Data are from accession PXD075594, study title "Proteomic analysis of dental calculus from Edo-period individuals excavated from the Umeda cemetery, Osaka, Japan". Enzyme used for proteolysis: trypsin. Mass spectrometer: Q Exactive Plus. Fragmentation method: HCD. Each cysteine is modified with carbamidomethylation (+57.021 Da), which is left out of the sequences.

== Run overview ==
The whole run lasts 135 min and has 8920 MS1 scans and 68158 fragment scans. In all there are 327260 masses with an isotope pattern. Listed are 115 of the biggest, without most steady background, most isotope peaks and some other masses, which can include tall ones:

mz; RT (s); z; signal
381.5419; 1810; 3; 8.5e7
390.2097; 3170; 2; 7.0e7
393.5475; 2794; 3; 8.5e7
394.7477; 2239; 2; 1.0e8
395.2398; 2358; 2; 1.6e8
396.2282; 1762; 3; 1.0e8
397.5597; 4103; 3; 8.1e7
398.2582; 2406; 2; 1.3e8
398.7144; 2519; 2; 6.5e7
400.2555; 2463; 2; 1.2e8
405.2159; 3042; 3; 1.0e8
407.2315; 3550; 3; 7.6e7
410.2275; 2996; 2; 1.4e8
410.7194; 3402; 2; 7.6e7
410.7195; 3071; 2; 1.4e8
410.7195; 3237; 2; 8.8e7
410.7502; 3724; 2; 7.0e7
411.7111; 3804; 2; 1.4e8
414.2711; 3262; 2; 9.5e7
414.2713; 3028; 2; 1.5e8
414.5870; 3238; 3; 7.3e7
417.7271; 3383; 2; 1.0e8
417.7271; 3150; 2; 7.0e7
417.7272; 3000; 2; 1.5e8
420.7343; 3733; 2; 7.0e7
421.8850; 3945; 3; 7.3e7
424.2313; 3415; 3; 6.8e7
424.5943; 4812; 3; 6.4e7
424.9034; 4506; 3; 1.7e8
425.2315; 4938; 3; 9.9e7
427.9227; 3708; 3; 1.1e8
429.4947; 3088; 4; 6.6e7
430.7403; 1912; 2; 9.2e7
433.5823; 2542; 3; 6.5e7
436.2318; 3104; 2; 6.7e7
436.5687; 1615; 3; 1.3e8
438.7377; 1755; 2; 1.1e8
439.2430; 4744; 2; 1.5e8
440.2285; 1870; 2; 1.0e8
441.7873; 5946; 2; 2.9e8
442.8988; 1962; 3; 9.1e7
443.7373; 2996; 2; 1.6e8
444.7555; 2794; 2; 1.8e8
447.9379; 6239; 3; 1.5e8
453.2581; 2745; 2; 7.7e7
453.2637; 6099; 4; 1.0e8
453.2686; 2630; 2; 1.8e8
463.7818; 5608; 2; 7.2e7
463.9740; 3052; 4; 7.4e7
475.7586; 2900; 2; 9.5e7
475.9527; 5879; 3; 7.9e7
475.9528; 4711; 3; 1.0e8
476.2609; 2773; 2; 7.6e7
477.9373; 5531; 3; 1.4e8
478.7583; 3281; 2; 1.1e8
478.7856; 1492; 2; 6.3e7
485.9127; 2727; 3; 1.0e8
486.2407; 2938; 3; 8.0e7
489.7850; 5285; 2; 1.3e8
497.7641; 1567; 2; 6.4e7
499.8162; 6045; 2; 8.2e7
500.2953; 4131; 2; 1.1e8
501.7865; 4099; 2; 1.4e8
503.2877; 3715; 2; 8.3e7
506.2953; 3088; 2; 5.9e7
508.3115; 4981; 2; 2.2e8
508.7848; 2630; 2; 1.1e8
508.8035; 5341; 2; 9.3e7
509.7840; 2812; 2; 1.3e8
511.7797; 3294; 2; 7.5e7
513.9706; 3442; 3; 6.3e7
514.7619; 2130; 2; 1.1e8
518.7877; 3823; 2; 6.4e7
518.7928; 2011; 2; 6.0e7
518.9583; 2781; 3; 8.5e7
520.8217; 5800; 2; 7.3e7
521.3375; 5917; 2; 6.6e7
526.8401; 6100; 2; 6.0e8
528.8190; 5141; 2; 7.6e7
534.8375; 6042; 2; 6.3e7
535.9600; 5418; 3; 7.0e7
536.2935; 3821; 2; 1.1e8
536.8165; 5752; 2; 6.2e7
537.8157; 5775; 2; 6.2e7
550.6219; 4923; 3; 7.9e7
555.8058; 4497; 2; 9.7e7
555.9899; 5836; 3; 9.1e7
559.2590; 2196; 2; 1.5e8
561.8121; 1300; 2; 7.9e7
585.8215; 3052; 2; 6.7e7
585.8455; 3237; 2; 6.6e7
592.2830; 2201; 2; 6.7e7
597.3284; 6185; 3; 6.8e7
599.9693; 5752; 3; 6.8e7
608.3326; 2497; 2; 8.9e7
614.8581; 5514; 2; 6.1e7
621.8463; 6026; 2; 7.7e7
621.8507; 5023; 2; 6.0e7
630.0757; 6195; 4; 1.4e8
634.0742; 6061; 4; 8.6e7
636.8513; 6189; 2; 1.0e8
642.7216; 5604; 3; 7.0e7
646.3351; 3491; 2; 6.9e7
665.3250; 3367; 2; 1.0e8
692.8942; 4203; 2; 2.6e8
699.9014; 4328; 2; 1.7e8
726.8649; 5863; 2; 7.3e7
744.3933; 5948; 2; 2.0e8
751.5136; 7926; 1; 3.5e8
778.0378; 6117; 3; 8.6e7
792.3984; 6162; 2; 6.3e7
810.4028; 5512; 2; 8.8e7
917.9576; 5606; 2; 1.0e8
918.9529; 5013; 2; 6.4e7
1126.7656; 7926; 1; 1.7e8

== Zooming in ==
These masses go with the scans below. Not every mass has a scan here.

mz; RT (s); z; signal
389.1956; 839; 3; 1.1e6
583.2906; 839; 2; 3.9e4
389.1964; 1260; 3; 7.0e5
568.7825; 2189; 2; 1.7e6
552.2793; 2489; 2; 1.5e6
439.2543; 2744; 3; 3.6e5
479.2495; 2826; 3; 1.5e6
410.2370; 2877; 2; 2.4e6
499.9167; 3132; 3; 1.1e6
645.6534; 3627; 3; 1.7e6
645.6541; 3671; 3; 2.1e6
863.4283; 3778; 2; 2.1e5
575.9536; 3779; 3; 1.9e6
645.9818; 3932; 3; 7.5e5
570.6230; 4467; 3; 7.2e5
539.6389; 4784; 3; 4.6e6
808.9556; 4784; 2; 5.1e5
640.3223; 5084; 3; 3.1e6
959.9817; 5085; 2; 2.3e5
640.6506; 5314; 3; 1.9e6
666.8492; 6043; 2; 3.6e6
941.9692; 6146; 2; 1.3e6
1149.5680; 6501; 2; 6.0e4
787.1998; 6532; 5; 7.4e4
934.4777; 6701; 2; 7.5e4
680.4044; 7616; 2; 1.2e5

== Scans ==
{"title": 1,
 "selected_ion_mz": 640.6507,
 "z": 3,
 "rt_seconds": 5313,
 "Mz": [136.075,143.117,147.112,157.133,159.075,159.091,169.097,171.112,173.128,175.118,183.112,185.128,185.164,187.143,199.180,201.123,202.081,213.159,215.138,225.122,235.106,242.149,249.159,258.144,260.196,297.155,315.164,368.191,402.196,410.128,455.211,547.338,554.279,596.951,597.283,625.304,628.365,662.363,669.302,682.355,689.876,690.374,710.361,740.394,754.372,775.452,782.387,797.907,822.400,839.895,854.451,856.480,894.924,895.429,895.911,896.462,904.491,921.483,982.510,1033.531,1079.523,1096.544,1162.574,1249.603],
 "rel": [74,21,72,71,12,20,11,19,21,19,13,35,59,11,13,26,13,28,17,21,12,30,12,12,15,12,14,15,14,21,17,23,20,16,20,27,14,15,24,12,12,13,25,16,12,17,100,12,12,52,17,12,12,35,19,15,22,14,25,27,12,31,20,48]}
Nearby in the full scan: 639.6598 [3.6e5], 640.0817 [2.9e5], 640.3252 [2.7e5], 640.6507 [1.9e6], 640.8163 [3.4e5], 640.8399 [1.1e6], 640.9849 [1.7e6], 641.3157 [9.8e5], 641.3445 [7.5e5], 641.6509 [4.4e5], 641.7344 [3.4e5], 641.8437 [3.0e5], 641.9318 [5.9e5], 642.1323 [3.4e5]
Peak assignments:
m/z 147.112: y1
m/z 260.196: y2
m/z 547.338: y4
m/z 662.363: y5
m/z 775.452: y6
m/z 904.491: y7
m/z 1033.531: y8
m/z 1162.574: y9
m/z 1249.603: y10
m/z 625.304: y10^2+
m/z 710.361: y12^2+
m/z 782.387: y14^2+
m/z 839.895: y15^2+
m/z 242.149: b2
m/z 894.924: y16-H2O^2+
m/z 225.122: b2-NH3
m/z 202.081: int(GSG)
m/z 258.144: int(SGL)
m/z 315.164: int(GSGL)
First choice: IQDGSGLSQ(+0.98)EEIDRMIK
Probability: 99%
Next best: none in contention

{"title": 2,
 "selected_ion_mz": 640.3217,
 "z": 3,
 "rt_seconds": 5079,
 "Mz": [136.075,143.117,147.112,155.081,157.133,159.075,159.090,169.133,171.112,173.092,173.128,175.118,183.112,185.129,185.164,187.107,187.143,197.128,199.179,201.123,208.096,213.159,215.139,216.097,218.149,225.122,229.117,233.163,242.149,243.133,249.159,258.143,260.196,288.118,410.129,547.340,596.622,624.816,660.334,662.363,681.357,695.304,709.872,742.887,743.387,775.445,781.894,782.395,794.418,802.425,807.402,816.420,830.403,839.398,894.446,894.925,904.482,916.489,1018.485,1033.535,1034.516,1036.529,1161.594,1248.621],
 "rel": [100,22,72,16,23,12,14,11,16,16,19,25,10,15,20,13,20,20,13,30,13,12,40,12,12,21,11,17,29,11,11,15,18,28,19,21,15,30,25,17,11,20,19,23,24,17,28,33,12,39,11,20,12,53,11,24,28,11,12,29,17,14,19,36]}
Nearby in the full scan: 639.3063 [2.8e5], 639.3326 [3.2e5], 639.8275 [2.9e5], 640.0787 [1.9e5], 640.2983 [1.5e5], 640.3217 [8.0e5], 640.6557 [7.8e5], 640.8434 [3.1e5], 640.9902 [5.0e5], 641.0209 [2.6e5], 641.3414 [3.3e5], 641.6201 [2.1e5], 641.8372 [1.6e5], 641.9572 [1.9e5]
Against scan 1, the neutral mass is about 0.99 Da lighter. The peaks in common include scan 1's b2, y1, y2, y4, y5, y6, y7 and y8. Moved by the same mass, divided by the ion's charge: that scan's y9 to 1161.594, y10 to 1248.621, y10^2+ to 624.816, y12^2+ to 709.872, y14^2+ to 781.894.
Peak assignments:
m/z 147.112: y1
m/z 260.196: y2
m/z 547.340: y4
m/z 662.363: y5
m/z 775.445: y6
m/z 904.482: y7
m/z 1033.535: y8
m/z 1161.594: y9
m/z 1248.621: y10
m/z 624.816: y10^2+
m/z 681.357: y11^2+
m/z 709.872: y12^2+
m/z 781.894: y14^2+
m/z 839.398: y15^2+
m/z 242.149: b2
m/z 830.403: y15-H2O^2+
m/z 894.925: y16-NH3^2+
m/z 225.122: b2-NH3
m/z 258.143: int(SGL)
m/z 782.395: y14^2+ isotope
First choice: IQDGSGLSQEEIDRMIK
Probability: 99%
Next best: none in contention

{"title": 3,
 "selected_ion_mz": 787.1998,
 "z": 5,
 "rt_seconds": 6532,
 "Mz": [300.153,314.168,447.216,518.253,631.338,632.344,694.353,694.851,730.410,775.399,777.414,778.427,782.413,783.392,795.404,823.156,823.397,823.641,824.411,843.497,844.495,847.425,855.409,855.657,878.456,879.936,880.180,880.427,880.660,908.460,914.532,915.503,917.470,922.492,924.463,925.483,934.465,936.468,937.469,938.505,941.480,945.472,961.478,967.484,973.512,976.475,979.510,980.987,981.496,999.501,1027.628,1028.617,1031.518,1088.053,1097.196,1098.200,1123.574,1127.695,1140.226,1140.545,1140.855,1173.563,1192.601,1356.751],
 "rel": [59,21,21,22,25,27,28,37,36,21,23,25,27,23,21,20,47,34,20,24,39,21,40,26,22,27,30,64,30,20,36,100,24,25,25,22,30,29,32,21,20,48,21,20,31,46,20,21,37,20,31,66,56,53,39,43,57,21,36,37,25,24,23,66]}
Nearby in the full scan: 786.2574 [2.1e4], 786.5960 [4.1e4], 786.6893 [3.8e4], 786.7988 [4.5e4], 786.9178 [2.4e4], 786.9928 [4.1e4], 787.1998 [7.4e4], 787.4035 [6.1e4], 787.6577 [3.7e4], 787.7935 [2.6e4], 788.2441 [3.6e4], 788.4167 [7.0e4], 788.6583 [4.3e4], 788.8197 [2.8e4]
Peak assignments:
m/z 632.344: y5
m/z 915.503: y7
m/z 847.425: y13^2+
m/z 945.472: y15^2+
m/z 980.987: y16^2+
m/z 1031.518: y17^2+
m/z 1088.053: y18^2+
m/z 1123.574: y19^2+
m/z 1097.196: y28^3+
m/z 300.153: b3
m/z 934.465: b18^2+
m/z 936.468: y15-H2O^2+
m/z 976.475: b19-NH3^2+
m/z 314.168: int(AEI)
m/z 981.496: y16^2+ isotope
First choice: VAEIVGAPEHGTCPQHALTAPVMFTQRDPWVNMLR with an M+3 precursor
Probability: 90%
Next best: none in contention

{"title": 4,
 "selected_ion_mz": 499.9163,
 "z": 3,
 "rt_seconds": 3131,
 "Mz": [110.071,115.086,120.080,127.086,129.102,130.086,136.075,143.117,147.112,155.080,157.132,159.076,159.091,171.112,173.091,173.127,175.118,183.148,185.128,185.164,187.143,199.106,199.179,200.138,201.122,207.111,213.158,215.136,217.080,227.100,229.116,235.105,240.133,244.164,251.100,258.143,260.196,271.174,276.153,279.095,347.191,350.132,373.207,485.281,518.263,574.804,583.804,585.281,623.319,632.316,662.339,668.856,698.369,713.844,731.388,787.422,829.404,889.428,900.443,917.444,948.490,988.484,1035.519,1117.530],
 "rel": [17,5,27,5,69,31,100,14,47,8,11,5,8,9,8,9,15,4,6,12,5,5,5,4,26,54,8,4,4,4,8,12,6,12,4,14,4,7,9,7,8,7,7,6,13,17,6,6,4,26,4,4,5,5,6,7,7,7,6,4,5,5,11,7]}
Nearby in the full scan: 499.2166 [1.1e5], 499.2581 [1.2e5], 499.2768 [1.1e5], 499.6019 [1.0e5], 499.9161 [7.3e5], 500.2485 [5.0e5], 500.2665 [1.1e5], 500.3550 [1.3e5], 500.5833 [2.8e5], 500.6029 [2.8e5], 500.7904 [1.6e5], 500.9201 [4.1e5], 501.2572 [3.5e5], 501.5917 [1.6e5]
Peak assignments:
m/z 147.112: y1
m/z 276.153: y2
m/z 347.191: y3
m/z 948.490: y8
m/z 1035.519: y9
m/z 518.263: y9^2+
m/z 574.804: y10^2+
m/z 632.316: y11^2+
m/z 713.844: y12^2+
m/z 235.105: b2
m/z 350.132: b3
m/z 129.102: y1-H2O
m/z 130.086: y1-NH3
m/z 258.143: y2-H2O
m/z 623.319: y11-H2O^2+
m/z 207.111: a2
m/z 157.132: int(AL-CO)
m/z 173.127: int(LS-CO)
m/z 185.128: int(AL)
m/z 201.122: int(LS)
m/z 229.116: int(DL)
m/z 251.100: int(YD-CO)
m/z 279.095: int(YD)
m/z 136.075: imm. Y
First choice: AYDLSTCRALAEK
Probability: 99%
Next best: none in contention

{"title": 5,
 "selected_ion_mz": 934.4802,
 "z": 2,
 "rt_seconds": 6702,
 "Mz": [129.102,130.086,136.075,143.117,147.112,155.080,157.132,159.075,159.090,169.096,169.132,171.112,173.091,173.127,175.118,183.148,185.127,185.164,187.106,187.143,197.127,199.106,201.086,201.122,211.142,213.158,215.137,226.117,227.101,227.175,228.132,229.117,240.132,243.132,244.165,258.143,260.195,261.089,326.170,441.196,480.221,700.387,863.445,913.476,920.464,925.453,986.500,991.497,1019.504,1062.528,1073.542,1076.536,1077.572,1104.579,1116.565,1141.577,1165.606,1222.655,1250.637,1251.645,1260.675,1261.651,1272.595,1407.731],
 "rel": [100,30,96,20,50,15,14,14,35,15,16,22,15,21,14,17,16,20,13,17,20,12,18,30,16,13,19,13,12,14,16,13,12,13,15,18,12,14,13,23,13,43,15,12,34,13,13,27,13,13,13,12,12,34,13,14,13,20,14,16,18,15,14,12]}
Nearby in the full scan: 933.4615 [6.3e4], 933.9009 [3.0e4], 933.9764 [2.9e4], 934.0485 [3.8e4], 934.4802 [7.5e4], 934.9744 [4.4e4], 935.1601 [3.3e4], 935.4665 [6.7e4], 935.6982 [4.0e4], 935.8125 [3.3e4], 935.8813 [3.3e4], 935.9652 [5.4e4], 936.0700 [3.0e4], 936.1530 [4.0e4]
Peak assignments:
m/z 147.112: y1
m/z 260.195: y2
m/z 700.387: y6
m/z 863.445: y7
m/z 920.464: y8
m/z 991.497: y9
m/z 1104.579: y10
m/z 1260.675: y12
m/z 1407.731: y13
m/z 201.086: b2
m/z 129.102: y1-H2O
m/z 130.086: y1-NH3
m/z 173.091: a2
m/z 925.453: p-NH3^2+
m/z 326.170: int(PVE)
m/z 441.196: int(PVED)
m/z 136.075: imm. Y
First choice: EAMQFGVLAGYPVEDIK with an M+1 precursor
Probability: 90%
Next best: none in contention

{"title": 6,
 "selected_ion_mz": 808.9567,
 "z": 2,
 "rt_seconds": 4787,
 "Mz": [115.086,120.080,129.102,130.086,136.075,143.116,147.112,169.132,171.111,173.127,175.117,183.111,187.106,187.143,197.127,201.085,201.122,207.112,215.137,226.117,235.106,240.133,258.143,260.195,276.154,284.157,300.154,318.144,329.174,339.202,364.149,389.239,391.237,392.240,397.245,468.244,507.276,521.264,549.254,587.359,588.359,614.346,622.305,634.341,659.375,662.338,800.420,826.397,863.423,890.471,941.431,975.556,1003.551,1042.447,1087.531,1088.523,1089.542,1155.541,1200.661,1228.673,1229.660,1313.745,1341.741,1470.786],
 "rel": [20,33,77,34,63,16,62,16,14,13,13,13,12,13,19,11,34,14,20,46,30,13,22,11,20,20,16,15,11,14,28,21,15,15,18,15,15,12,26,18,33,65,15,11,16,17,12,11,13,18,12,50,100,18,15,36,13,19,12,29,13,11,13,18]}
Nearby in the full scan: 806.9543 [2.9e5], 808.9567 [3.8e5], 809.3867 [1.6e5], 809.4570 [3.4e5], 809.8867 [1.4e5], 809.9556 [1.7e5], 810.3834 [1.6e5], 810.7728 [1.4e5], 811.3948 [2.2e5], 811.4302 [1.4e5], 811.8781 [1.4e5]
Peak assignments:
m/z 147.112: y1
m/z 276.154: y2
m/z 389.239: y3
m/z 614.346: y5
m/z 659.375: y11^2+
m/z 171.111: b2
m/z 300.154: b3
m/z 890.471: b8
m/z 1003.551: b9
m/z 1341.741: b12
m/z 1470.786: b13
m/z 129.102: y1-H2O
m/z 130.086: y1-NH3
m/z 258.143: y2-H2O
m/z 143.116: a2
m/z 975.556: a9
m/z 1313.745: a12
m/z 339.202: int(IPQ)
m/z 468.244: int(PQLE)
m/z 136.075: imm. Y
First choice: VAELRYGTIPQLEK
Probability: 99%
Next best: none in contention

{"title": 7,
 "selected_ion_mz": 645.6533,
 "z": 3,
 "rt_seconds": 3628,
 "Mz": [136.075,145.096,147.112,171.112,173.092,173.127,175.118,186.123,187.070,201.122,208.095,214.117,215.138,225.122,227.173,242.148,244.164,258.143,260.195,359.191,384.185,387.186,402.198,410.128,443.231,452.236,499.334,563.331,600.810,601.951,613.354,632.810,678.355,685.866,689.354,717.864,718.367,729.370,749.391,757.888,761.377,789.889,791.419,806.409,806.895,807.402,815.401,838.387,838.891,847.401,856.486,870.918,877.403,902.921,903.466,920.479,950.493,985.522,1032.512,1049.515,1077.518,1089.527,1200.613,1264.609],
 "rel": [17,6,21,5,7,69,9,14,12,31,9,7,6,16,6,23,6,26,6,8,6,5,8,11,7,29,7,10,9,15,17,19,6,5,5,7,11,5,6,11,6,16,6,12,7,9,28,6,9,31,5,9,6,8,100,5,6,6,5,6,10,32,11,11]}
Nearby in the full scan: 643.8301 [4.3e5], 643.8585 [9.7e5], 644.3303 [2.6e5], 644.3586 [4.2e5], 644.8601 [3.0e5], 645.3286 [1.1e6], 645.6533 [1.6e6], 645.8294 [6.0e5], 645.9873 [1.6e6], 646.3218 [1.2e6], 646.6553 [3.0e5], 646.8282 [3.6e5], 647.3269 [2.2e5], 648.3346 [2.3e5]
Relative to scan 2, this peptide measures about 15.99 Da heavier. Recurring here: scan 2's b2, y1 and y2. Moved by the same mass: scan 2's y4 to 563.331, y5 to 678.355, y7 to 920.479, y8 to 1049.515, y10 to 1264.609.
Peak assignments:
m/z 147.112: y1
m/z 260.195: y2
m/z 563.331: y4
m/z 678.355: y5
m/z 920.479: y7
m/z 1049.515: y8
m/z 1264.609: y10
m/z 632.810: y10^2+
m/z 689.354: y11^2+
m/z 717.864: y12^2+
m/z 761.377: y13^2+
m/z 789.889: y14^2+
m/z 847.401: y15^2+
m/z 242.148: b2
m/z 838.387: b15^2+
m/z 499.334: y4-CH4SO
m/z 856.486: y7-CH4SO
m/z 903.466: y7-NH3
m/z 452.236: y7-NH3^2+
m/z 985.522: y8-CH4SO
m/z 1200.613: y10-CH4SO
m/z 600.810: y10-CH4SO^2+
m/z 685.866: y12-CH4SO^2+
m/z 757.888: y14-CH4SO^2+
m/z 815.401: y15-CH4SO^2+
m/z 838.891: y15-NH3^2+
m/z 902.921: y16-NH3^2+
m/z 225.122: b2-NH3
m/z 171.112: int(GL)
m/z 173.127: int(LS-CO)
m/z 201.122: int(LS)
m/z 258.143: int(SGL)
m/z 718.367: y12^2+ isotope
First choice: IQDGSGLSQEEIDRM(+15.99)IK
Probability: 99%
Next best: none in contention

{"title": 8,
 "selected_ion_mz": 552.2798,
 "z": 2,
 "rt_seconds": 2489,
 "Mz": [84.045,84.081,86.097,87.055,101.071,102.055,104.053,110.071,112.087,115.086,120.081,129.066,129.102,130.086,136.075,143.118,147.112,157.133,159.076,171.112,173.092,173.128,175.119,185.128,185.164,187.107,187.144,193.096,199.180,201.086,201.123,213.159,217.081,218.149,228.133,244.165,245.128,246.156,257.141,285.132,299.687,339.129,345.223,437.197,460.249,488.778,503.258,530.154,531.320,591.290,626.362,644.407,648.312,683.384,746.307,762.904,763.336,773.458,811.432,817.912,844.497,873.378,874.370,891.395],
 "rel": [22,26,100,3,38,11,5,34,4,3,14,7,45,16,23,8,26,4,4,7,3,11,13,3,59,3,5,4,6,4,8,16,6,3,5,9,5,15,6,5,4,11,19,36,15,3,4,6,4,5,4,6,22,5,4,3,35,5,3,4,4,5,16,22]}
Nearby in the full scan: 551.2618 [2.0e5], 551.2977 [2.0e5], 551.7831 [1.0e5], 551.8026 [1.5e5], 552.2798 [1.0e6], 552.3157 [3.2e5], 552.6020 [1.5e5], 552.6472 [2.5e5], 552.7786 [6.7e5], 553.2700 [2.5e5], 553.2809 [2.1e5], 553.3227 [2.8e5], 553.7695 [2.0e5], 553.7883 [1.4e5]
Peak assignments:
m/z 175.119: y1
m/z 246.156: y2
m/z 345.223: y3
m/z 460.249: y4
m/z 591.290: y5
m/z 648.312: y6
m/z 763.336: y7
m/z 891.395: y8
m/z 213.159: b2
m/z 746.307: y7-NH3
m/z 873.378: y8-H2O
m/z 874.370: y8-NH3
m/z 437.197: y8-H2O^2+
m/z 185.164: a2
m/z 143.118: int(VA-CO)
m/z 171.112: int(VA)
m/z 228.133: int(VQ)
m/z 84.045: imm. Q-NH3
m/z 86.097: imm. L/I
m/z 101.071: imm. Q
m/z 104.053: imm. M
m/z 112.087: imm. R-NH3
First choice: LVQDGMDVAR
Probability: 99%
Next best: none in contention

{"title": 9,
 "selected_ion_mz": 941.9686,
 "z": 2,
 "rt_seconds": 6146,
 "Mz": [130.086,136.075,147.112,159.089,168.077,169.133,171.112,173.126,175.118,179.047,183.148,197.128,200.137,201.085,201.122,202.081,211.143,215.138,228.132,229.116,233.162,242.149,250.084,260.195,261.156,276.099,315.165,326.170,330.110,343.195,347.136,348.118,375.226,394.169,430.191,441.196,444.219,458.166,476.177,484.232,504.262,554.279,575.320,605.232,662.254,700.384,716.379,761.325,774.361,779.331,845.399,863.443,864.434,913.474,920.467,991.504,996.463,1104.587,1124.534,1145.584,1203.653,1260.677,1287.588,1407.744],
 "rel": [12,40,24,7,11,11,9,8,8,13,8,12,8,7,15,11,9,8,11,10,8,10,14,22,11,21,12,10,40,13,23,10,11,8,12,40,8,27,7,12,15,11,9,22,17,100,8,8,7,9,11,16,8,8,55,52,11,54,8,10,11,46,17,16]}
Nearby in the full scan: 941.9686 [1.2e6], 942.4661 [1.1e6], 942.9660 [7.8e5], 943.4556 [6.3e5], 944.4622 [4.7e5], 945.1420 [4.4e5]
Peak assignments:
m/z 147.112: y1
m/z 260.195: y2
m/z 375.226: y3
m/z 504.262: y4
m/z 700.384: y6
m/z 863.443: y7
m/z 920.467: y8
m/z 991.504: y9
m/z 1104.587: y10
m/z 1203.653: y11
m/z 1260.677: y12
m/z 1407.744: y13
m/z 201.085: b2
m/z 348.118: b3
m/z 476.177: b4
m/z 779.331: b7
m/z 130.086: y1-NH3
m/z 330.110: b3-H2O
m/z 458.166: b4-H2O
m/z 605.232: b5-H2O
m/z 662.254: b6-H2O
m/z 761.325: b7-H2O
m/z 169.133: int(PV-CO)
m/z 197.128: int(PV)
m/z 201.122: int(VE-CO)
m/z 229.116: int(VE)
m/z 242.149: int(LAG)
m/z 276.099: int(M(+15.99)Q)
m/z 326.170: int(PVE)
m/z 347.136: int(AM(+15.99)Q)
m/z 441.196: int(PVED)
m/z 554.279: int(PVEDI)
m/z 136.075: imm. Y
First choice: EAM(+15.99)QFGVLAGYPVEDIK
Probability: 99%
Next best: none in contention

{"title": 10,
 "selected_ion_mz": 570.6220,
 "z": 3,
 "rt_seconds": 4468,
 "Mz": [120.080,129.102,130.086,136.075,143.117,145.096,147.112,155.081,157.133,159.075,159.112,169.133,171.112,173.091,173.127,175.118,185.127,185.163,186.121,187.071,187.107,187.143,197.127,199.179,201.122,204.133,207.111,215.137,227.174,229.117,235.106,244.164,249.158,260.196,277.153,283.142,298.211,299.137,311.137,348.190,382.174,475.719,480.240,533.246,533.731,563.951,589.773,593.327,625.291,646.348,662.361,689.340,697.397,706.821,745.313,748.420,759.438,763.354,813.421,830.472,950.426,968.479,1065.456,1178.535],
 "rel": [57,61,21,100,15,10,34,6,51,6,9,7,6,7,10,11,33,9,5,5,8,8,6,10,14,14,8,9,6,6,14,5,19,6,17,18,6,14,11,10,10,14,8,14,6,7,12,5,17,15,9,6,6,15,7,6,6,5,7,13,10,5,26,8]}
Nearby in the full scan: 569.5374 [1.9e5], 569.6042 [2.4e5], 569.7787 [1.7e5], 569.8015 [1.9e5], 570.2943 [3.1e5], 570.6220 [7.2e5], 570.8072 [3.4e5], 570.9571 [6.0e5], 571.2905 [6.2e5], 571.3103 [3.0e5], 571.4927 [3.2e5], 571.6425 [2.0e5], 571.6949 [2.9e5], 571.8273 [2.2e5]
Peak assignments:
m/z 147.112: y1
m/z 204.133: y2
m/z 950.426: y9
m/z 475.719: y9^2+
m/z 1065.456: y10
m/z 1178.535: y11
m/z 589.773: y11^2+
m/z 625.291: y12^2+
m/z 706.821: y13^2+
m/z 185.127: b2
m/z 298.211: b3
m/z 129.102: y1-H2O
m/z 130.086: y1-NH3
m/z 186.121: y2-H2O
m/z 187.107: y2-NH3
m/z 157.133: a2
m/z 159.075: int(TG)
m/z 199.179: int(LL-CO)
m/z 201.122: int(IN(+0.98)-CO)
m/z 207.111: int(YA-CO)
m/z 227.174: int(LL)
m/z 229.117: int(IN(+0.98))
m/z 235.106: int(YA)
m/z 249.158: int(LY-CO)
m/z 277.153: int(LY)
m/z 348.190: int(LYA)
m/z 136.075: imm. Y
First choice: ALLYAIN(+0.98)GGRDEMTGK
Probability: 99%
Next best: none in contention

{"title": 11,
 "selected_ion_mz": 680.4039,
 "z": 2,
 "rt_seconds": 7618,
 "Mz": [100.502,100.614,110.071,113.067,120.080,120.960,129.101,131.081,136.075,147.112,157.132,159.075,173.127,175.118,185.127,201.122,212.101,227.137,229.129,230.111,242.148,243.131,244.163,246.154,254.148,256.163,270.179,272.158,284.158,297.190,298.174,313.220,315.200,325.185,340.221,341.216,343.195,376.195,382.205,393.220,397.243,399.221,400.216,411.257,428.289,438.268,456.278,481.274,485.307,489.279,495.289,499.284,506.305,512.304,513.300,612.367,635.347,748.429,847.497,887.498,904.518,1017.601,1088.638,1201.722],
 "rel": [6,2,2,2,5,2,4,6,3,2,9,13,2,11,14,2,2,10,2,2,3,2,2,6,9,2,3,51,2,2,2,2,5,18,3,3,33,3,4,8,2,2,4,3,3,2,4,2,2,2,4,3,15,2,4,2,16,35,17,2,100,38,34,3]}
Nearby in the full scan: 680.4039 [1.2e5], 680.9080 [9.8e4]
Peak assignments:
m/z 175.118: y1
m/z 246.154: y2
m/z 393.220: y3
m/z 506.305: y4
m/z 635.347: y5
m/z 748.429: y6
m/z 847.497: y7
m/z 904.518: y8
m/z 1017.601: y9
m/z 1088.638: y10
m/z 1201.722: y11
m/z 159.075: b2
m/z 272.158: b3
m/z 343.195: b4
m/z 456.278: b5
m/z 513.300: b6
m/z 612.367: b7
m/z 229.129: y2-NH3
m/z 376.195: y3-NH3
m/z 489.279: y4-NH3
m/z 887.498: y8-NH3
m/z 254.148: b3-H2O
m/z 325.185: b4-H2O
m/z 438.268: b5-H2O
m/z 495.289: b6-H2O
m/z 131.081: a2
m/z 244.163: a3
m/z 315.200: a4
m/z 485.307: a6
m/z 157.132: int(AI-CO)
m/z 185.127: int(AI)
m/z 242.148: int(ALG)
m/z 243.131: int(LE)
m/z 256.163: int(AIA)
m/z 270.179: int(LGV)
m/z 341.216: int(ALGV)
m/z 399.221: int(GVLE)
m/z 120.080: imm. F
First choice: SAIALGVLELFAR
Probability: 99%
Next best: none in contention

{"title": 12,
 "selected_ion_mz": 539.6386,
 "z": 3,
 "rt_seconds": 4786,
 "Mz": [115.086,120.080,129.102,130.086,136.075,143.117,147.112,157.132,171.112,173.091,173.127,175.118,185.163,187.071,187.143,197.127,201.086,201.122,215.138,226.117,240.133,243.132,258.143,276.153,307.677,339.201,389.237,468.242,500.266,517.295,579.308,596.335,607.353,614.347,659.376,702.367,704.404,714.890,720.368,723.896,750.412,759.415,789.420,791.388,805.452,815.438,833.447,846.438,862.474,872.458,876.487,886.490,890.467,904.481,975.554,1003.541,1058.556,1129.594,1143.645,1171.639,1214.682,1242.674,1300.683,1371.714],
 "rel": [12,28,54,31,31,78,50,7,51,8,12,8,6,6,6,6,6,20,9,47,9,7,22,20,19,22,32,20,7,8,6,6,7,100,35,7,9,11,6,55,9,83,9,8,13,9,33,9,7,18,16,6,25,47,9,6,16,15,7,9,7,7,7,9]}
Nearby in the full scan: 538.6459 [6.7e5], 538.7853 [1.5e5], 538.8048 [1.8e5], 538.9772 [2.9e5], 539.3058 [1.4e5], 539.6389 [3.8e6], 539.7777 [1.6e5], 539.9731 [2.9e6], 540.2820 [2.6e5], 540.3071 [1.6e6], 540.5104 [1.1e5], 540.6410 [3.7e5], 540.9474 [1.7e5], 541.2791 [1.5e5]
The same neutral mass as scan 6, in a different charge state and at about the same time. Recurring here: scan 6's b2, b8, y1, y2, y3, y5 and y11^2+.
Peak assignments:
m/z 147.112: y1
m/z 276.153: y2
m/z 389.237: y3
m/z 517.295: y4
m/z 614.347: y5
m/z 307.677: y5^2+
m/z 659.376: y11^2+
m/z 723.896: y12^2+
m/z 759.415: y13^2+
m/z 171.112: b2
m/z 789.420: b7
m/z 890.467: b8
m/z 129.102: y1-H2O
m/z 130.086: y1-NH3
m/z 258.143: y2-H2O
m/z 500.266: y4-NH3
m/z 596.335: y5-H2O
m/z 714.890: y12-H2O^2+
m/z 750.412: y13-H2O^2+
m/z 872.458: b8-H2O
m/z 143.117: a2
m/z 862.474: a8
m/z 173.091: int(AE-CO)
m/z 187.143: int(TI-CO)
m/z 197.127: int(TI-H2O)
m/z 201.086: int(AE)
m/z 215.138: int(TI)
m/z 226.117: int(PQ)
m/z 243.132: int(EL)
m/z 339.201: int(IPQ)
m/z 468.242: int(PQLE)
m/z 136.075: imm. Y
First choice: VAELRYGTIPQLEK
Probability: 99%
Next best: none in contention

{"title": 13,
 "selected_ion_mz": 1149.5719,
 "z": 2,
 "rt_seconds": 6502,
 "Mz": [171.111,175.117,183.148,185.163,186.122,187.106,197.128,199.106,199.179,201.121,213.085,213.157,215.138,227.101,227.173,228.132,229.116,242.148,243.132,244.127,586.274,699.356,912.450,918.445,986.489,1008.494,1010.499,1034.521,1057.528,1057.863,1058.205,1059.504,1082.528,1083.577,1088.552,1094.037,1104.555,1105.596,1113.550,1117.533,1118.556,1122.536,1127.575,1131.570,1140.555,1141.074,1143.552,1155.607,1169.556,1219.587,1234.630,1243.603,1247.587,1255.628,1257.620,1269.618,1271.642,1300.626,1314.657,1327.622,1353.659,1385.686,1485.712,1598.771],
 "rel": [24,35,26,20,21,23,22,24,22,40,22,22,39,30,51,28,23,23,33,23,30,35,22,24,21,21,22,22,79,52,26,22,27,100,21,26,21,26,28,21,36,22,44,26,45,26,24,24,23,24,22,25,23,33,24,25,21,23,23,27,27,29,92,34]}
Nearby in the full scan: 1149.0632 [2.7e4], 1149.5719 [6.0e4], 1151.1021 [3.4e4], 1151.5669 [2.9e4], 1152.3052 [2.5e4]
Peak assignments:
m/z 175.117: y1
m/z 1083.577: y10
m/z 1255.628: y12
m/z 1485.712: y14
m/z 1598.771: y15
m/z 243.132: b2
m/z 586.274: b5
m/z 699.356: b6
m/z 215.138: a2
m/z 1140.555: p-NH3^2+
First choice: IEDDILITEGDPENLSASLPR with an M+1 precursor
Probability: 65%
Next best: ITAMHRHHLCGAVAHSTSRR [5%]
More than one peptide fits the precursor and some of the fragments.

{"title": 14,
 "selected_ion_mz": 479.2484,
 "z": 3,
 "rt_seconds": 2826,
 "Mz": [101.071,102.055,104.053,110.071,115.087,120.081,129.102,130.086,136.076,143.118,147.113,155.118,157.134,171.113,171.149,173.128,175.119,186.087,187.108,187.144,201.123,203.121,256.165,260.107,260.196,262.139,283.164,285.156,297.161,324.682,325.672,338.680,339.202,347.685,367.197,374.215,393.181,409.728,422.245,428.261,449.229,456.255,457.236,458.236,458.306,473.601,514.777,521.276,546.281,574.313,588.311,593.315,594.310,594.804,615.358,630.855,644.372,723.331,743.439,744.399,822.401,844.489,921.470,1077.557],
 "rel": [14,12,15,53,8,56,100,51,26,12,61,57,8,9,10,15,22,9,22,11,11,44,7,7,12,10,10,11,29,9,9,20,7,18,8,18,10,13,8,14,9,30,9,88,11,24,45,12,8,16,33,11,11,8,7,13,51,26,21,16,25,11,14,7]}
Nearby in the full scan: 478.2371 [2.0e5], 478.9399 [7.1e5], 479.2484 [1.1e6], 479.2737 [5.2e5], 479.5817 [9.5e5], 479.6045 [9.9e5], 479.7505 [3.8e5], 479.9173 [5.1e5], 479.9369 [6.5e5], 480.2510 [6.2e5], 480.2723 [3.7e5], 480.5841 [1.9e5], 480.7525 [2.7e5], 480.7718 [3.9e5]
Peak assignments:
m/z 147.113: y1
m/z 262.139: y2
m/z 393.181: y3
m/z 521.276: y4
m/z 723.331: y6
m/z 822.401: y7
m/z 921.470: y8
m/z 1077.557: y10
m/z 129.102: y1-H2O
m/z 130.086: y1-NH3
m/z 594.310: y11-H2O^2+
m/z 594.804: y11-NH3^2+
m/z 203.121: a2
m/z 256.165: int(GVV)
m/z 285.156: int(QGV)
m/z 101.071: imm. Q
m/z 104.053: imm. M
First choice: VMQGVVVSDKMDK
Probability: 99%
Next best: none in contention
Probable co-eluting peptide: REGIHTVGELVAR, charge 3, m/z 479.60; its peaks: y1 175.119, b4 456.255, y4 458.306, b5 593.315, y6 644.372, y7 743.439, y8 844.489

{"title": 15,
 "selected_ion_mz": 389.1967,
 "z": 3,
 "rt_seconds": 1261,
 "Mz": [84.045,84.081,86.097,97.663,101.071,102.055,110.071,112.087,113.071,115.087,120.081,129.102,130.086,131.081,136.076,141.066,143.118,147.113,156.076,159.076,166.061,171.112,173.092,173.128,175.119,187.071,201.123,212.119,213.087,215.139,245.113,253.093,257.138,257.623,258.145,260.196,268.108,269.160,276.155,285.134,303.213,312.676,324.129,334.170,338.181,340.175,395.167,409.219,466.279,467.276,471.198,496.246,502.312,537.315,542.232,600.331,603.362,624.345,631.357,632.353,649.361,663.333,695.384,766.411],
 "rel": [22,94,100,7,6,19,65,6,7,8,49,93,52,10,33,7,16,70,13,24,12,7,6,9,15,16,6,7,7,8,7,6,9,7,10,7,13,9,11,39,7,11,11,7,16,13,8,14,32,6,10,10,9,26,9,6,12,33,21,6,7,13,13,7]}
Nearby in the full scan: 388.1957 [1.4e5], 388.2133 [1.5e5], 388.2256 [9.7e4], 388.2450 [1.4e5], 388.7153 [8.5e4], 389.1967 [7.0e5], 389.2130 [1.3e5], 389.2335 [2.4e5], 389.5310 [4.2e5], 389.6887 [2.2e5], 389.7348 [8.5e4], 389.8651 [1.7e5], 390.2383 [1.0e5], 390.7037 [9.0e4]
Peak assignments:
m/z 147.113: y1
m/z 303.213: y2
m/z 466.279: y3
m/z 537.315: y4
m/z 269.160: y4^2+
m/z 624.345: y5
m/z 312.676: y5^2+
m/z 695.384: y6
m/z 766.411: y7
m/z 340.175: y9^3+
m/z 285.134: b2
m/z 471.198: b4
m/z 542.232: b5
m/z 129.102: y1-H2O
m/z 130.086: y1-NH3
m/z 257.138: a2
m/z 324.129: int(HDA)
m/z 395.167: int(HDAA)
m/z 84.081: imm. K-NH3
m/z 110.071: imm. H
m/z 112.087: imm. R-NH3
m/z 120.081: imm. F
m/z 136.076: imm. Y
First choice: FHDAASAYRK
Probability: 99%
Next best: none in contention

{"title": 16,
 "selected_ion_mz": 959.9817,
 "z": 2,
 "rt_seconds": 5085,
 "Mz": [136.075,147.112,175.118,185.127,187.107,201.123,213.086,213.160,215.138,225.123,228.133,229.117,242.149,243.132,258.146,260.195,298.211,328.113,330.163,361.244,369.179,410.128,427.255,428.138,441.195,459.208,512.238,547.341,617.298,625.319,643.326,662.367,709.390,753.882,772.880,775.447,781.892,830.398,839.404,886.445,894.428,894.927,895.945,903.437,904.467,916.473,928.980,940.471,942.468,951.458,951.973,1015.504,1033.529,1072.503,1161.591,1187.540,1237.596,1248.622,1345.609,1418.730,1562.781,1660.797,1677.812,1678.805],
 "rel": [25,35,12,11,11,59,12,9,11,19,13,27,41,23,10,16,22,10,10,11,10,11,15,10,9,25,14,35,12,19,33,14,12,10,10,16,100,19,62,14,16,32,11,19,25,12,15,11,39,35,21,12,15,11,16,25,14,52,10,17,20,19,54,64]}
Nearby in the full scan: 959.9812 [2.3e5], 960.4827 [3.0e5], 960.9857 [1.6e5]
Same neutral mass as scan 2, at another charge and at about the same time. The peaks in common include that scan's y4, y5, y6, y8, y9, y10, y14^2+ and y15^2+.
Peak assignments:
m/z 147.112: y1
m/z 260.195: y2
m/z 547.341: y4
m/z 662.367: y5
m/z 775.447: y6
m/z 1033.529: y8
m/z 1161.591: y9
m/z 1248.622: y10
m/z 1418.730: y12
m/z 1562.781: y14
m/z 781.892: y14^2+
m/z 1677.812: y15
m/z 839.404: y15^2+
m/z 903.437: y16^2+
m/z 242.149: b2
m/z 830.398: b15^2+
m/z 772.880: y14-H2O^2+
m/z 1660.797: y15-NH3
m/z 894.428: y16-H2O^2+
m/z 894.927: y16-NH3^2+
m/z 225.123: b2-NH3
m/z 951.458: p-NH3^2+
m/z 201.123: int(LS)
m/z 215.138: int(EI-CO)
m/z 229.117: int(ID)
m/z 243.132: int(EI)
m/z 258.146: int(SGL)
m/z 1678.805: y15 isotope
First choice: IQDGSGLSQEEIDRMIK
Probability: 99%
Next best: none in contention

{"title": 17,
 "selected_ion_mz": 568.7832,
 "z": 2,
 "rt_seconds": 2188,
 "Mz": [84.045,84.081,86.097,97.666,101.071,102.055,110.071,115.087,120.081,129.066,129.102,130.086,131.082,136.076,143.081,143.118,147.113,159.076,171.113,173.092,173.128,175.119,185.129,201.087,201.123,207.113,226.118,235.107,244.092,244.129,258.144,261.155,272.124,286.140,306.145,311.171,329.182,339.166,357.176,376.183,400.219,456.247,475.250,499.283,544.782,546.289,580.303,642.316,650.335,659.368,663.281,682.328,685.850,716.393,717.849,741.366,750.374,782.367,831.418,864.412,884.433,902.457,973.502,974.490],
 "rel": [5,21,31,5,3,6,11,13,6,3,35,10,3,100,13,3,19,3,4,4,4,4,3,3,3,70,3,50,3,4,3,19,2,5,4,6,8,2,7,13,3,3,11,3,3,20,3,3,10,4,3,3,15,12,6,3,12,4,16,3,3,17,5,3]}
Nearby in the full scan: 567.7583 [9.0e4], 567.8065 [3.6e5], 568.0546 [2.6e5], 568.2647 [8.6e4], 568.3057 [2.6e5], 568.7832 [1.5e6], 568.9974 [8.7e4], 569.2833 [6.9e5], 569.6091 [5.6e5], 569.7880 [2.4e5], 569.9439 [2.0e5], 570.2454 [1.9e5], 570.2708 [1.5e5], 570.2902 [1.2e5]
Peak assignments:
m/z 147.113: y1
m/z 261.155: y2
m/z 376.183: y3
m/z 475.250: y4
m/z 546.289: y5
m/z 659.368: y6
m/z 716.393: y7
m/z 831.418: y8
m/z 902.457: y9
m/z 973.502: y10
m/z 235.107: b2
m/z 306.145: b3
m/z 129.102: y1-H2O
m/z 130.086: y1-NH3
m/z 244.129: y2-NH3
m/z 207.113: a2
m/z 115.087: int(AA-CO)
m/z 143.081: int(AA)
m/z 143.118: int(GI-CO)
m/z 171.113: int(GI)
m/z 185.129: int(IA)
m/z 244.092: int(ADG)
m/z 286.140: int(DGI)
m/z 357.176: int(ADGI)
m/z 84.081: imm. K-NH3
m/z 86.097: imm. L/I
m/z 136.076: imm. Y
First choice: YAADGIAVDNK
Probability: 99%
Next best: none in contention

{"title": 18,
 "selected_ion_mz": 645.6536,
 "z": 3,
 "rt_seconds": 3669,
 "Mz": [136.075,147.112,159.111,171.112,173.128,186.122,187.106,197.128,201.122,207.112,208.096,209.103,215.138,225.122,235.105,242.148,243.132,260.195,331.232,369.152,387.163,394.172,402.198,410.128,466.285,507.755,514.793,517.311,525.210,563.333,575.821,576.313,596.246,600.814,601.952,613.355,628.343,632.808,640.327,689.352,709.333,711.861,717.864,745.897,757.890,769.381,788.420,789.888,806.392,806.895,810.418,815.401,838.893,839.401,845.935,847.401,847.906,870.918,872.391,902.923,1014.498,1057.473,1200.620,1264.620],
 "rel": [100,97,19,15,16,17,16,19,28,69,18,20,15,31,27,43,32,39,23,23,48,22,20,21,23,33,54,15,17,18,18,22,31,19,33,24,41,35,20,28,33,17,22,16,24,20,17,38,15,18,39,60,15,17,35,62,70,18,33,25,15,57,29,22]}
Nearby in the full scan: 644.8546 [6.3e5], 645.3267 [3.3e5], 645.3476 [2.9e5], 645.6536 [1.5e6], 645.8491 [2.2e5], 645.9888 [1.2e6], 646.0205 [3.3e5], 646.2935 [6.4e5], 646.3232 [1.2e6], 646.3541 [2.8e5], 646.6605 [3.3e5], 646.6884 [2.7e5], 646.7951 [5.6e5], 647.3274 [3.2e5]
The same precursor as scan 7. Shared peaks include that scan's y2, y4, y10, y10^2+, y11^2+, y12^2+, y14^2+ and y15^2+.
Peak assignments:
m/z 147.112: y1
m/z 260.195: y2
m/z 563.333: y4
m/z 1264.620: y10
m/z 632.808: y10^2+
m/z 689.352: y11^2+
m/z 717.864: y12^2+
m/z 789.888: y14^2+
m/z 847.401: y15^2+
m/z 242.148: b2
m/z 1200.620: y10-CH4SO
m/z 600.814: y10-CH4SO^2+
m/z 757.890: y14-CH4SO^2+
m/z 815.401: y15-CH4SO^2+
m/z 838.893: y15-NH3^2+
m/z 902.923: y16-NH3^2+
m/z 225.122: b2-NH3
m/z 839.401: y15-NH3^2+ isotope
m/z 847.906: y15^2+ isotope
First choice: IQDGSGLSQEEIDRM(+15.99)IK
Probability: 99%
Next best: none in contention
Probable co-eluting peptide: AYGGAYLAMCSK, charge 2, m/z 646.29; its peaks: b2 235.105, y3 394.172, y4 525.210, y5 596.246, y6 709.333, y7 872.391, y10 1057.473

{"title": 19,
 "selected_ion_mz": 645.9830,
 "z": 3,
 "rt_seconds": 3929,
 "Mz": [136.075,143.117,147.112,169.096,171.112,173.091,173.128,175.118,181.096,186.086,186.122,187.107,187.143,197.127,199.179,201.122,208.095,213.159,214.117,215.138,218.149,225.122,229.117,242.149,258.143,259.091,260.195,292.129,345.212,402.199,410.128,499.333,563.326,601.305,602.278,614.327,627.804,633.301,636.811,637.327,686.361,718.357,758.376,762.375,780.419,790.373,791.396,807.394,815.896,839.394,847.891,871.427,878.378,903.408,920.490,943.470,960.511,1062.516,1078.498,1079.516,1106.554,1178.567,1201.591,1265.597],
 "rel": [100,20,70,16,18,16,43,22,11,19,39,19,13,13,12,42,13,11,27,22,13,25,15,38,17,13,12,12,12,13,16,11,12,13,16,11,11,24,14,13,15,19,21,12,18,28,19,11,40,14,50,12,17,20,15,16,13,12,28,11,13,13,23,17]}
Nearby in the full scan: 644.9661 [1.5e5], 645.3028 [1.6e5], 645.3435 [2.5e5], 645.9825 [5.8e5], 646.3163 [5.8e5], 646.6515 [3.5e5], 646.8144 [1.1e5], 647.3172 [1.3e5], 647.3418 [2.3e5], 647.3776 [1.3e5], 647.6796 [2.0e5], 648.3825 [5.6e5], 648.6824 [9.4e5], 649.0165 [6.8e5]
Against scan 18, the neutral mass is about 0.99 Da heavier. Recurring here: that scan's b2, y1, y2 and y4. Shifted by that mass, divided by the ion's charge: scan 18's y10 to 1265.597, y10^2+ to 633.301, y12^2+ to 718.357, y14^2+ to 790.373, y15^2+ to 847.891.
Peak assignments:
m/z 147.112: y1
m/z 260.195: y2
m/z 563.326: y4
m/z 920.490: y7
m/z 1178.567: y9
m/z 1265.597: y10
m/z 633.301: y10^2+
m/z 718.357: y12^2+
m/z 790.373: y14^2+
m/z 847.891: y15^2+
m/z 242.149: b2
m/z 758.376: b8
m/z 499.333: y4-CH4SO
m/z 1201.591: y10-CH4SO
m/z 601.305: y10-CH4SO^2+
m/z 686.361: y12-CH4SO^2+
m/z 815.896: y15-CH4SO^2+
m/z 839.394: y15-NH3^2+
m/z 903.408: y16-NH3^2+
m/z 225.122: b2-NH3
m/z 258.143: int(SGL)
First choice: IQDGSGLSQ(+0.98)EEIDRM(+15.99)IK
Probability: 95%
Next best: none in contention

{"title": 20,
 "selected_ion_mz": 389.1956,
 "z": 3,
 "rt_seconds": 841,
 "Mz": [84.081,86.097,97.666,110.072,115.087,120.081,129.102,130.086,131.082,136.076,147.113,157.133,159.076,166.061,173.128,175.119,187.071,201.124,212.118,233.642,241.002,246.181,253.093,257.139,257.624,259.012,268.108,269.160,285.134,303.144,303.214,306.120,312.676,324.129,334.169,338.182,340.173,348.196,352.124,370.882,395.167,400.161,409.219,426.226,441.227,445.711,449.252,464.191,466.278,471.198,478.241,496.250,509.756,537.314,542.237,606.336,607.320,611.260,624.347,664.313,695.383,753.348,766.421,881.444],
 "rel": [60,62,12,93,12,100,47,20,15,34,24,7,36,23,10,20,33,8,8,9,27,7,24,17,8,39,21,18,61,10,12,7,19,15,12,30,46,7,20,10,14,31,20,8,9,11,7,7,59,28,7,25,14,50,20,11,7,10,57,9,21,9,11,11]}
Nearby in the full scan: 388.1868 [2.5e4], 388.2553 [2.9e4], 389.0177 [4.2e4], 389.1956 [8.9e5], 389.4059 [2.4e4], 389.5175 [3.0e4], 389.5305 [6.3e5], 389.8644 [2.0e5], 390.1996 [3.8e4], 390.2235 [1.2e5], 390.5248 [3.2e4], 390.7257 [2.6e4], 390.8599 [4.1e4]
Same precursor as scan 15, but 7 min earlier. Recurring here: scan 15's y3, y4, y4^2+, y5, y5^2+, y6, y7 and y9^3+.
Peak assignments:
m/z 147.113: y1
m/z 303.214: y2
m/z 466.278: y3
m/z 233.642: y3^2+
m/z 537.314: y4
m/z 269.160: y4^2+
m/z 624.347: y5
m/z 312.676: y5^2+
m/z 695.383: y6
m/z 348.196: y6^2+
m/z 766.421: y7
m/z 881.444: y8
m/z 441.227: y8^2+
m/z 509.756: y9^2+
m/z 340.173: y9^3+
m/z 285.134: b2
m/z 400.161: b3
m/z 471.198: b4
m/z 542.237: b5
m/z 129.102: y1-H2O
m/z 130.086: y1-NH3
m/z 449.252: y3-NH3
m/z 606.336: y5-H2O
m/z 607.320: y5-NH3
m/z 611.260: b6-H2O
m/z 257.139: a2
m/z 131.082: int(AS-CO)
m/z 159.076: int(AS)
m/z 187.071: int(DA)
m/z 253.093: int(HD)
m/z 324.129: int(HDA)
m/z 395.167: int(HDAA)
m/z 478.241: int(SAYR)
m/z 84.081: imm. K-NH3
m/z 110.072: imm. H
m/z 120.081: imm. F
m/z 136.076: imm. Y
First choice: FHDAASAYRK
Probability: 99%
Next best: none in contention

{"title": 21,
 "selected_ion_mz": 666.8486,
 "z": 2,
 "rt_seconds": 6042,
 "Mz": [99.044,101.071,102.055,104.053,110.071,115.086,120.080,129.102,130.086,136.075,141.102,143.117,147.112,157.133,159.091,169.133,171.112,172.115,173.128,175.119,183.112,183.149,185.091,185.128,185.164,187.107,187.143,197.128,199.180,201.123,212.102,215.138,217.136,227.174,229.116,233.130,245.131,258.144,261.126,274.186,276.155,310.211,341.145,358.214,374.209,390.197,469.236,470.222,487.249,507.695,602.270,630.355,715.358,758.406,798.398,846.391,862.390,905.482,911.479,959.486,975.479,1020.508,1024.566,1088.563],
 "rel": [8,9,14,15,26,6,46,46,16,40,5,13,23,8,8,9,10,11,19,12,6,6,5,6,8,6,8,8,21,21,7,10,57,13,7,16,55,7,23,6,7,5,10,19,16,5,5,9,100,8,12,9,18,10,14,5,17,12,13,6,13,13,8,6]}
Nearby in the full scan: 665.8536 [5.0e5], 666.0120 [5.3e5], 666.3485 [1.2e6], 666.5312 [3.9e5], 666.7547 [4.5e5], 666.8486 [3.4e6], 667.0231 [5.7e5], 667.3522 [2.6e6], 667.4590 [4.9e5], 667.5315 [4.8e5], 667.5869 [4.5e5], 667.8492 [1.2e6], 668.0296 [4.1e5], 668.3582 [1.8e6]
Peak assignments:
m/z 147.112: y1
m/z 276.155: y2
m/z 390.197: y3
m/z 487.249: y4
m/z 602.270: y5
m/z 715.358: y6
m/z 862.390: y7
m/z 975.479: y8
m/z 1088.563: y9
m/z 245.131: b2
m/z 358.214: b3
m/z 129.102: y1-H2O
m/z 130.086: y1-NH3
m/z 258.144: y2-H2O
m/z 469.236: y4-H2O
m/z 470.222: y4-NH3
m/z 798.398: y7-CH4SO
m/z 911.479: y8-CH4SO
m/z 1024.566: y9-CH4SO
m/z 217.136: a2
m/z 341.145: int(PNE)
m/z 374.209: int(LLM(+15.99))
m/z 102.055: imm. E
m/z 104.053: imm. M
First choice: MLLLM(+15.99)LDPNEK
Probability: 99%
Next best: none in contention

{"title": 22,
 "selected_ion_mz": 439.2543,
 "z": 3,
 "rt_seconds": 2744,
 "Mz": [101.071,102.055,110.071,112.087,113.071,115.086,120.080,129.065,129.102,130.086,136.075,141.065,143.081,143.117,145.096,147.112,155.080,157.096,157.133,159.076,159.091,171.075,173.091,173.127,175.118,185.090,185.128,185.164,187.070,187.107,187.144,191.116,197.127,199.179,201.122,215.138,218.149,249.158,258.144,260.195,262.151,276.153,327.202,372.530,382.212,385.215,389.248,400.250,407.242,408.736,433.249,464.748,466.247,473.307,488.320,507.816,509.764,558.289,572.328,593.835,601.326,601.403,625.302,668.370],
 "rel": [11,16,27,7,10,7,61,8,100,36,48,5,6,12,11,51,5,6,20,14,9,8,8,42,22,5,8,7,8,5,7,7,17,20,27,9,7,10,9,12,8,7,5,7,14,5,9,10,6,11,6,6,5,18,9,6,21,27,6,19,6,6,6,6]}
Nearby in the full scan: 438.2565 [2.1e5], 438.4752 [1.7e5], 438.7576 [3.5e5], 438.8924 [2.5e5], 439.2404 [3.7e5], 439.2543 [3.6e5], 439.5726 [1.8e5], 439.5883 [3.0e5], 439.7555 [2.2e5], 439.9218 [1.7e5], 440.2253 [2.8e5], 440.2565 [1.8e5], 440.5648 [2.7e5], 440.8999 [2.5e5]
Peak assignments: no ion series assigned
First choice: not identified

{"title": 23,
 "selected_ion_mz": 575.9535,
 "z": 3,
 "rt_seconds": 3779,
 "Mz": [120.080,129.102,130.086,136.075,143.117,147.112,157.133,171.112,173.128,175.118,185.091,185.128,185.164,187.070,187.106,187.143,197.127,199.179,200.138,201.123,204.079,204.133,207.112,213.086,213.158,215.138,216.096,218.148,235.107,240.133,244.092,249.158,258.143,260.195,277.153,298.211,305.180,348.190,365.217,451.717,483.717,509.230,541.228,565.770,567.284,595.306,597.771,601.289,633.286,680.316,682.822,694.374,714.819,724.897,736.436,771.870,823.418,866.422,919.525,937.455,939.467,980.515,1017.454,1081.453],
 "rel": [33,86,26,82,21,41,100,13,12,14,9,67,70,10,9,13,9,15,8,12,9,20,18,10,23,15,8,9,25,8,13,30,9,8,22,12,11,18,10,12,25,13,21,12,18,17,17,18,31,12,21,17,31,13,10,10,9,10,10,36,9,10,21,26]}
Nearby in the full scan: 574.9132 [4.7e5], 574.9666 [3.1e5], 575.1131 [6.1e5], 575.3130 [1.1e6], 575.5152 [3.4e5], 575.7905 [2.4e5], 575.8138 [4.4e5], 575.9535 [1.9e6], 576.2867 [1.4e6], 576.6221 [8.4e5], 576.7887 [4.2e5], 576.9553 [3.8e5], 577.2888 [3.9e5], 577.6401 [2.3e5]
Compared with scan 10, this peptide measures about 15.99 Da heavier. Recurring here: that scan's b2, b3, y1 and y2. Moved by the same mass, divided by the ion's charge: that scan's y9^2+ to 483.717, y10 to 1081.453, y11^2+ to 597.771, y12^2+ to 633.286, y13^2+ to 714.819.
Peak assignments:
m/z 147.112: y1
m/z 204.133: y2
m/z 305.180: y3
m/z 483.717: y9^2+
m/z 1081.453: y10
m/z 541.228: y10^2+
m/z 597.771: y11^2+
m/z 633.286: y12^2+
m/z 714.819: y13^2+
m/z 185.128: b2
m/z 298.211: b3
m/z 129.102: y1-H2O
m/z 130.086: y1-NH3
m/z 187.106: y2-NH3
m/z 451.717: y9-CH4SO^2+
m/z 1017.454: y10-CH4SO
m/z 509.230: y10-CH4SO^2+
m/z 565.770: y11-CH4SO^2+
m/z 601.289: y12-CH4SO^2+
m/z 682.822: y13-CH4SO^2+
m/z 157.133: a2
m/z 348.190: int(LYA)
m/z 136.075: imm. Y
First choice: ALLYAIN(+0.98)GGRDEM(+15.99)TGK
Probability: 99%
Next best: none in contention

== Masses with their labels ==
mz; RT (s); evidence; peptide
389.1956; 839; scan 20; FHDAASAYRK
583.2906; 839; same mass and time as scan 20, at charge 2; FHDAASAYRK
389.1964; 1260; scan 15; FHDAASAYRK
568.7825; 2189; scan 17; YAADGIAVDNK
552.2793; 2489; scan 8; LVQDGMDVAR
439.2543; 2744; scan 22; unlabelled
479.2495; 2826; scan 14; VMQGVVVSDKMDK
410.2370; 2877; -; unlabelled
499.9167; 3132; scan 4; AYDLSTCRALAEK
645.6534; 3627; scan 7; IQDGSGLSQEEIDRM(+15.99)IK
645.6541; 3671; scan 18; IQDGSGLSQEEIDRM(+15.99)IK
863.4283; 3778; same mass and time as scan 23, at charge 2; ALLYAIN(+0.98)GGRDEM(+15.99)TGK
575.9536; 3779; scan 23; ALLYAIN(+0.98)GGRDEM(+15.99)TGK
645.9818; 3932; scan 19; IQDGSGLSQ(+0.98)EEIDRM(+15.99)IK
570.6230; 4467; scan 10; ALLYAIN(+0.98)GGRDEMTGK
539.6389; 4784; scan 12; VAELRYGTIPQLEK
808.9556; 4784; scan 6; VAELRYGTIPQLEK
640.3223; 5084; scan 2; IQDGSGLSQEEIDRMIK
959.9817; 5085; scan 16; IQDGSGLSQEEIDRMIK
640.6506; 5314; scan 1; IQDGSGLSQ(+0.98)EEIDRMIK
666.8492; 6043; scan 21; MLLLM(+15.99)LDPNEK
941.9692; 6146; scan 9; EAM(+15.99)QFGVLAGYPVEDIK
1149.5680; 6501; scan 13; IEDDILITEGDPENLSASLPR with an M+1 precursor (uncertain)
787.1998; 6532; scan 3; VAEIVGAPEHGTCPQHALTAPVMFTQRDPWVNMLR with an M+3 precursor
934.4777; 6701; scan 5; EAMQFGVLAGYPVEDIK with an M+1 precursor
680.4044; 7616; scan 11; SAIALGVLELFAR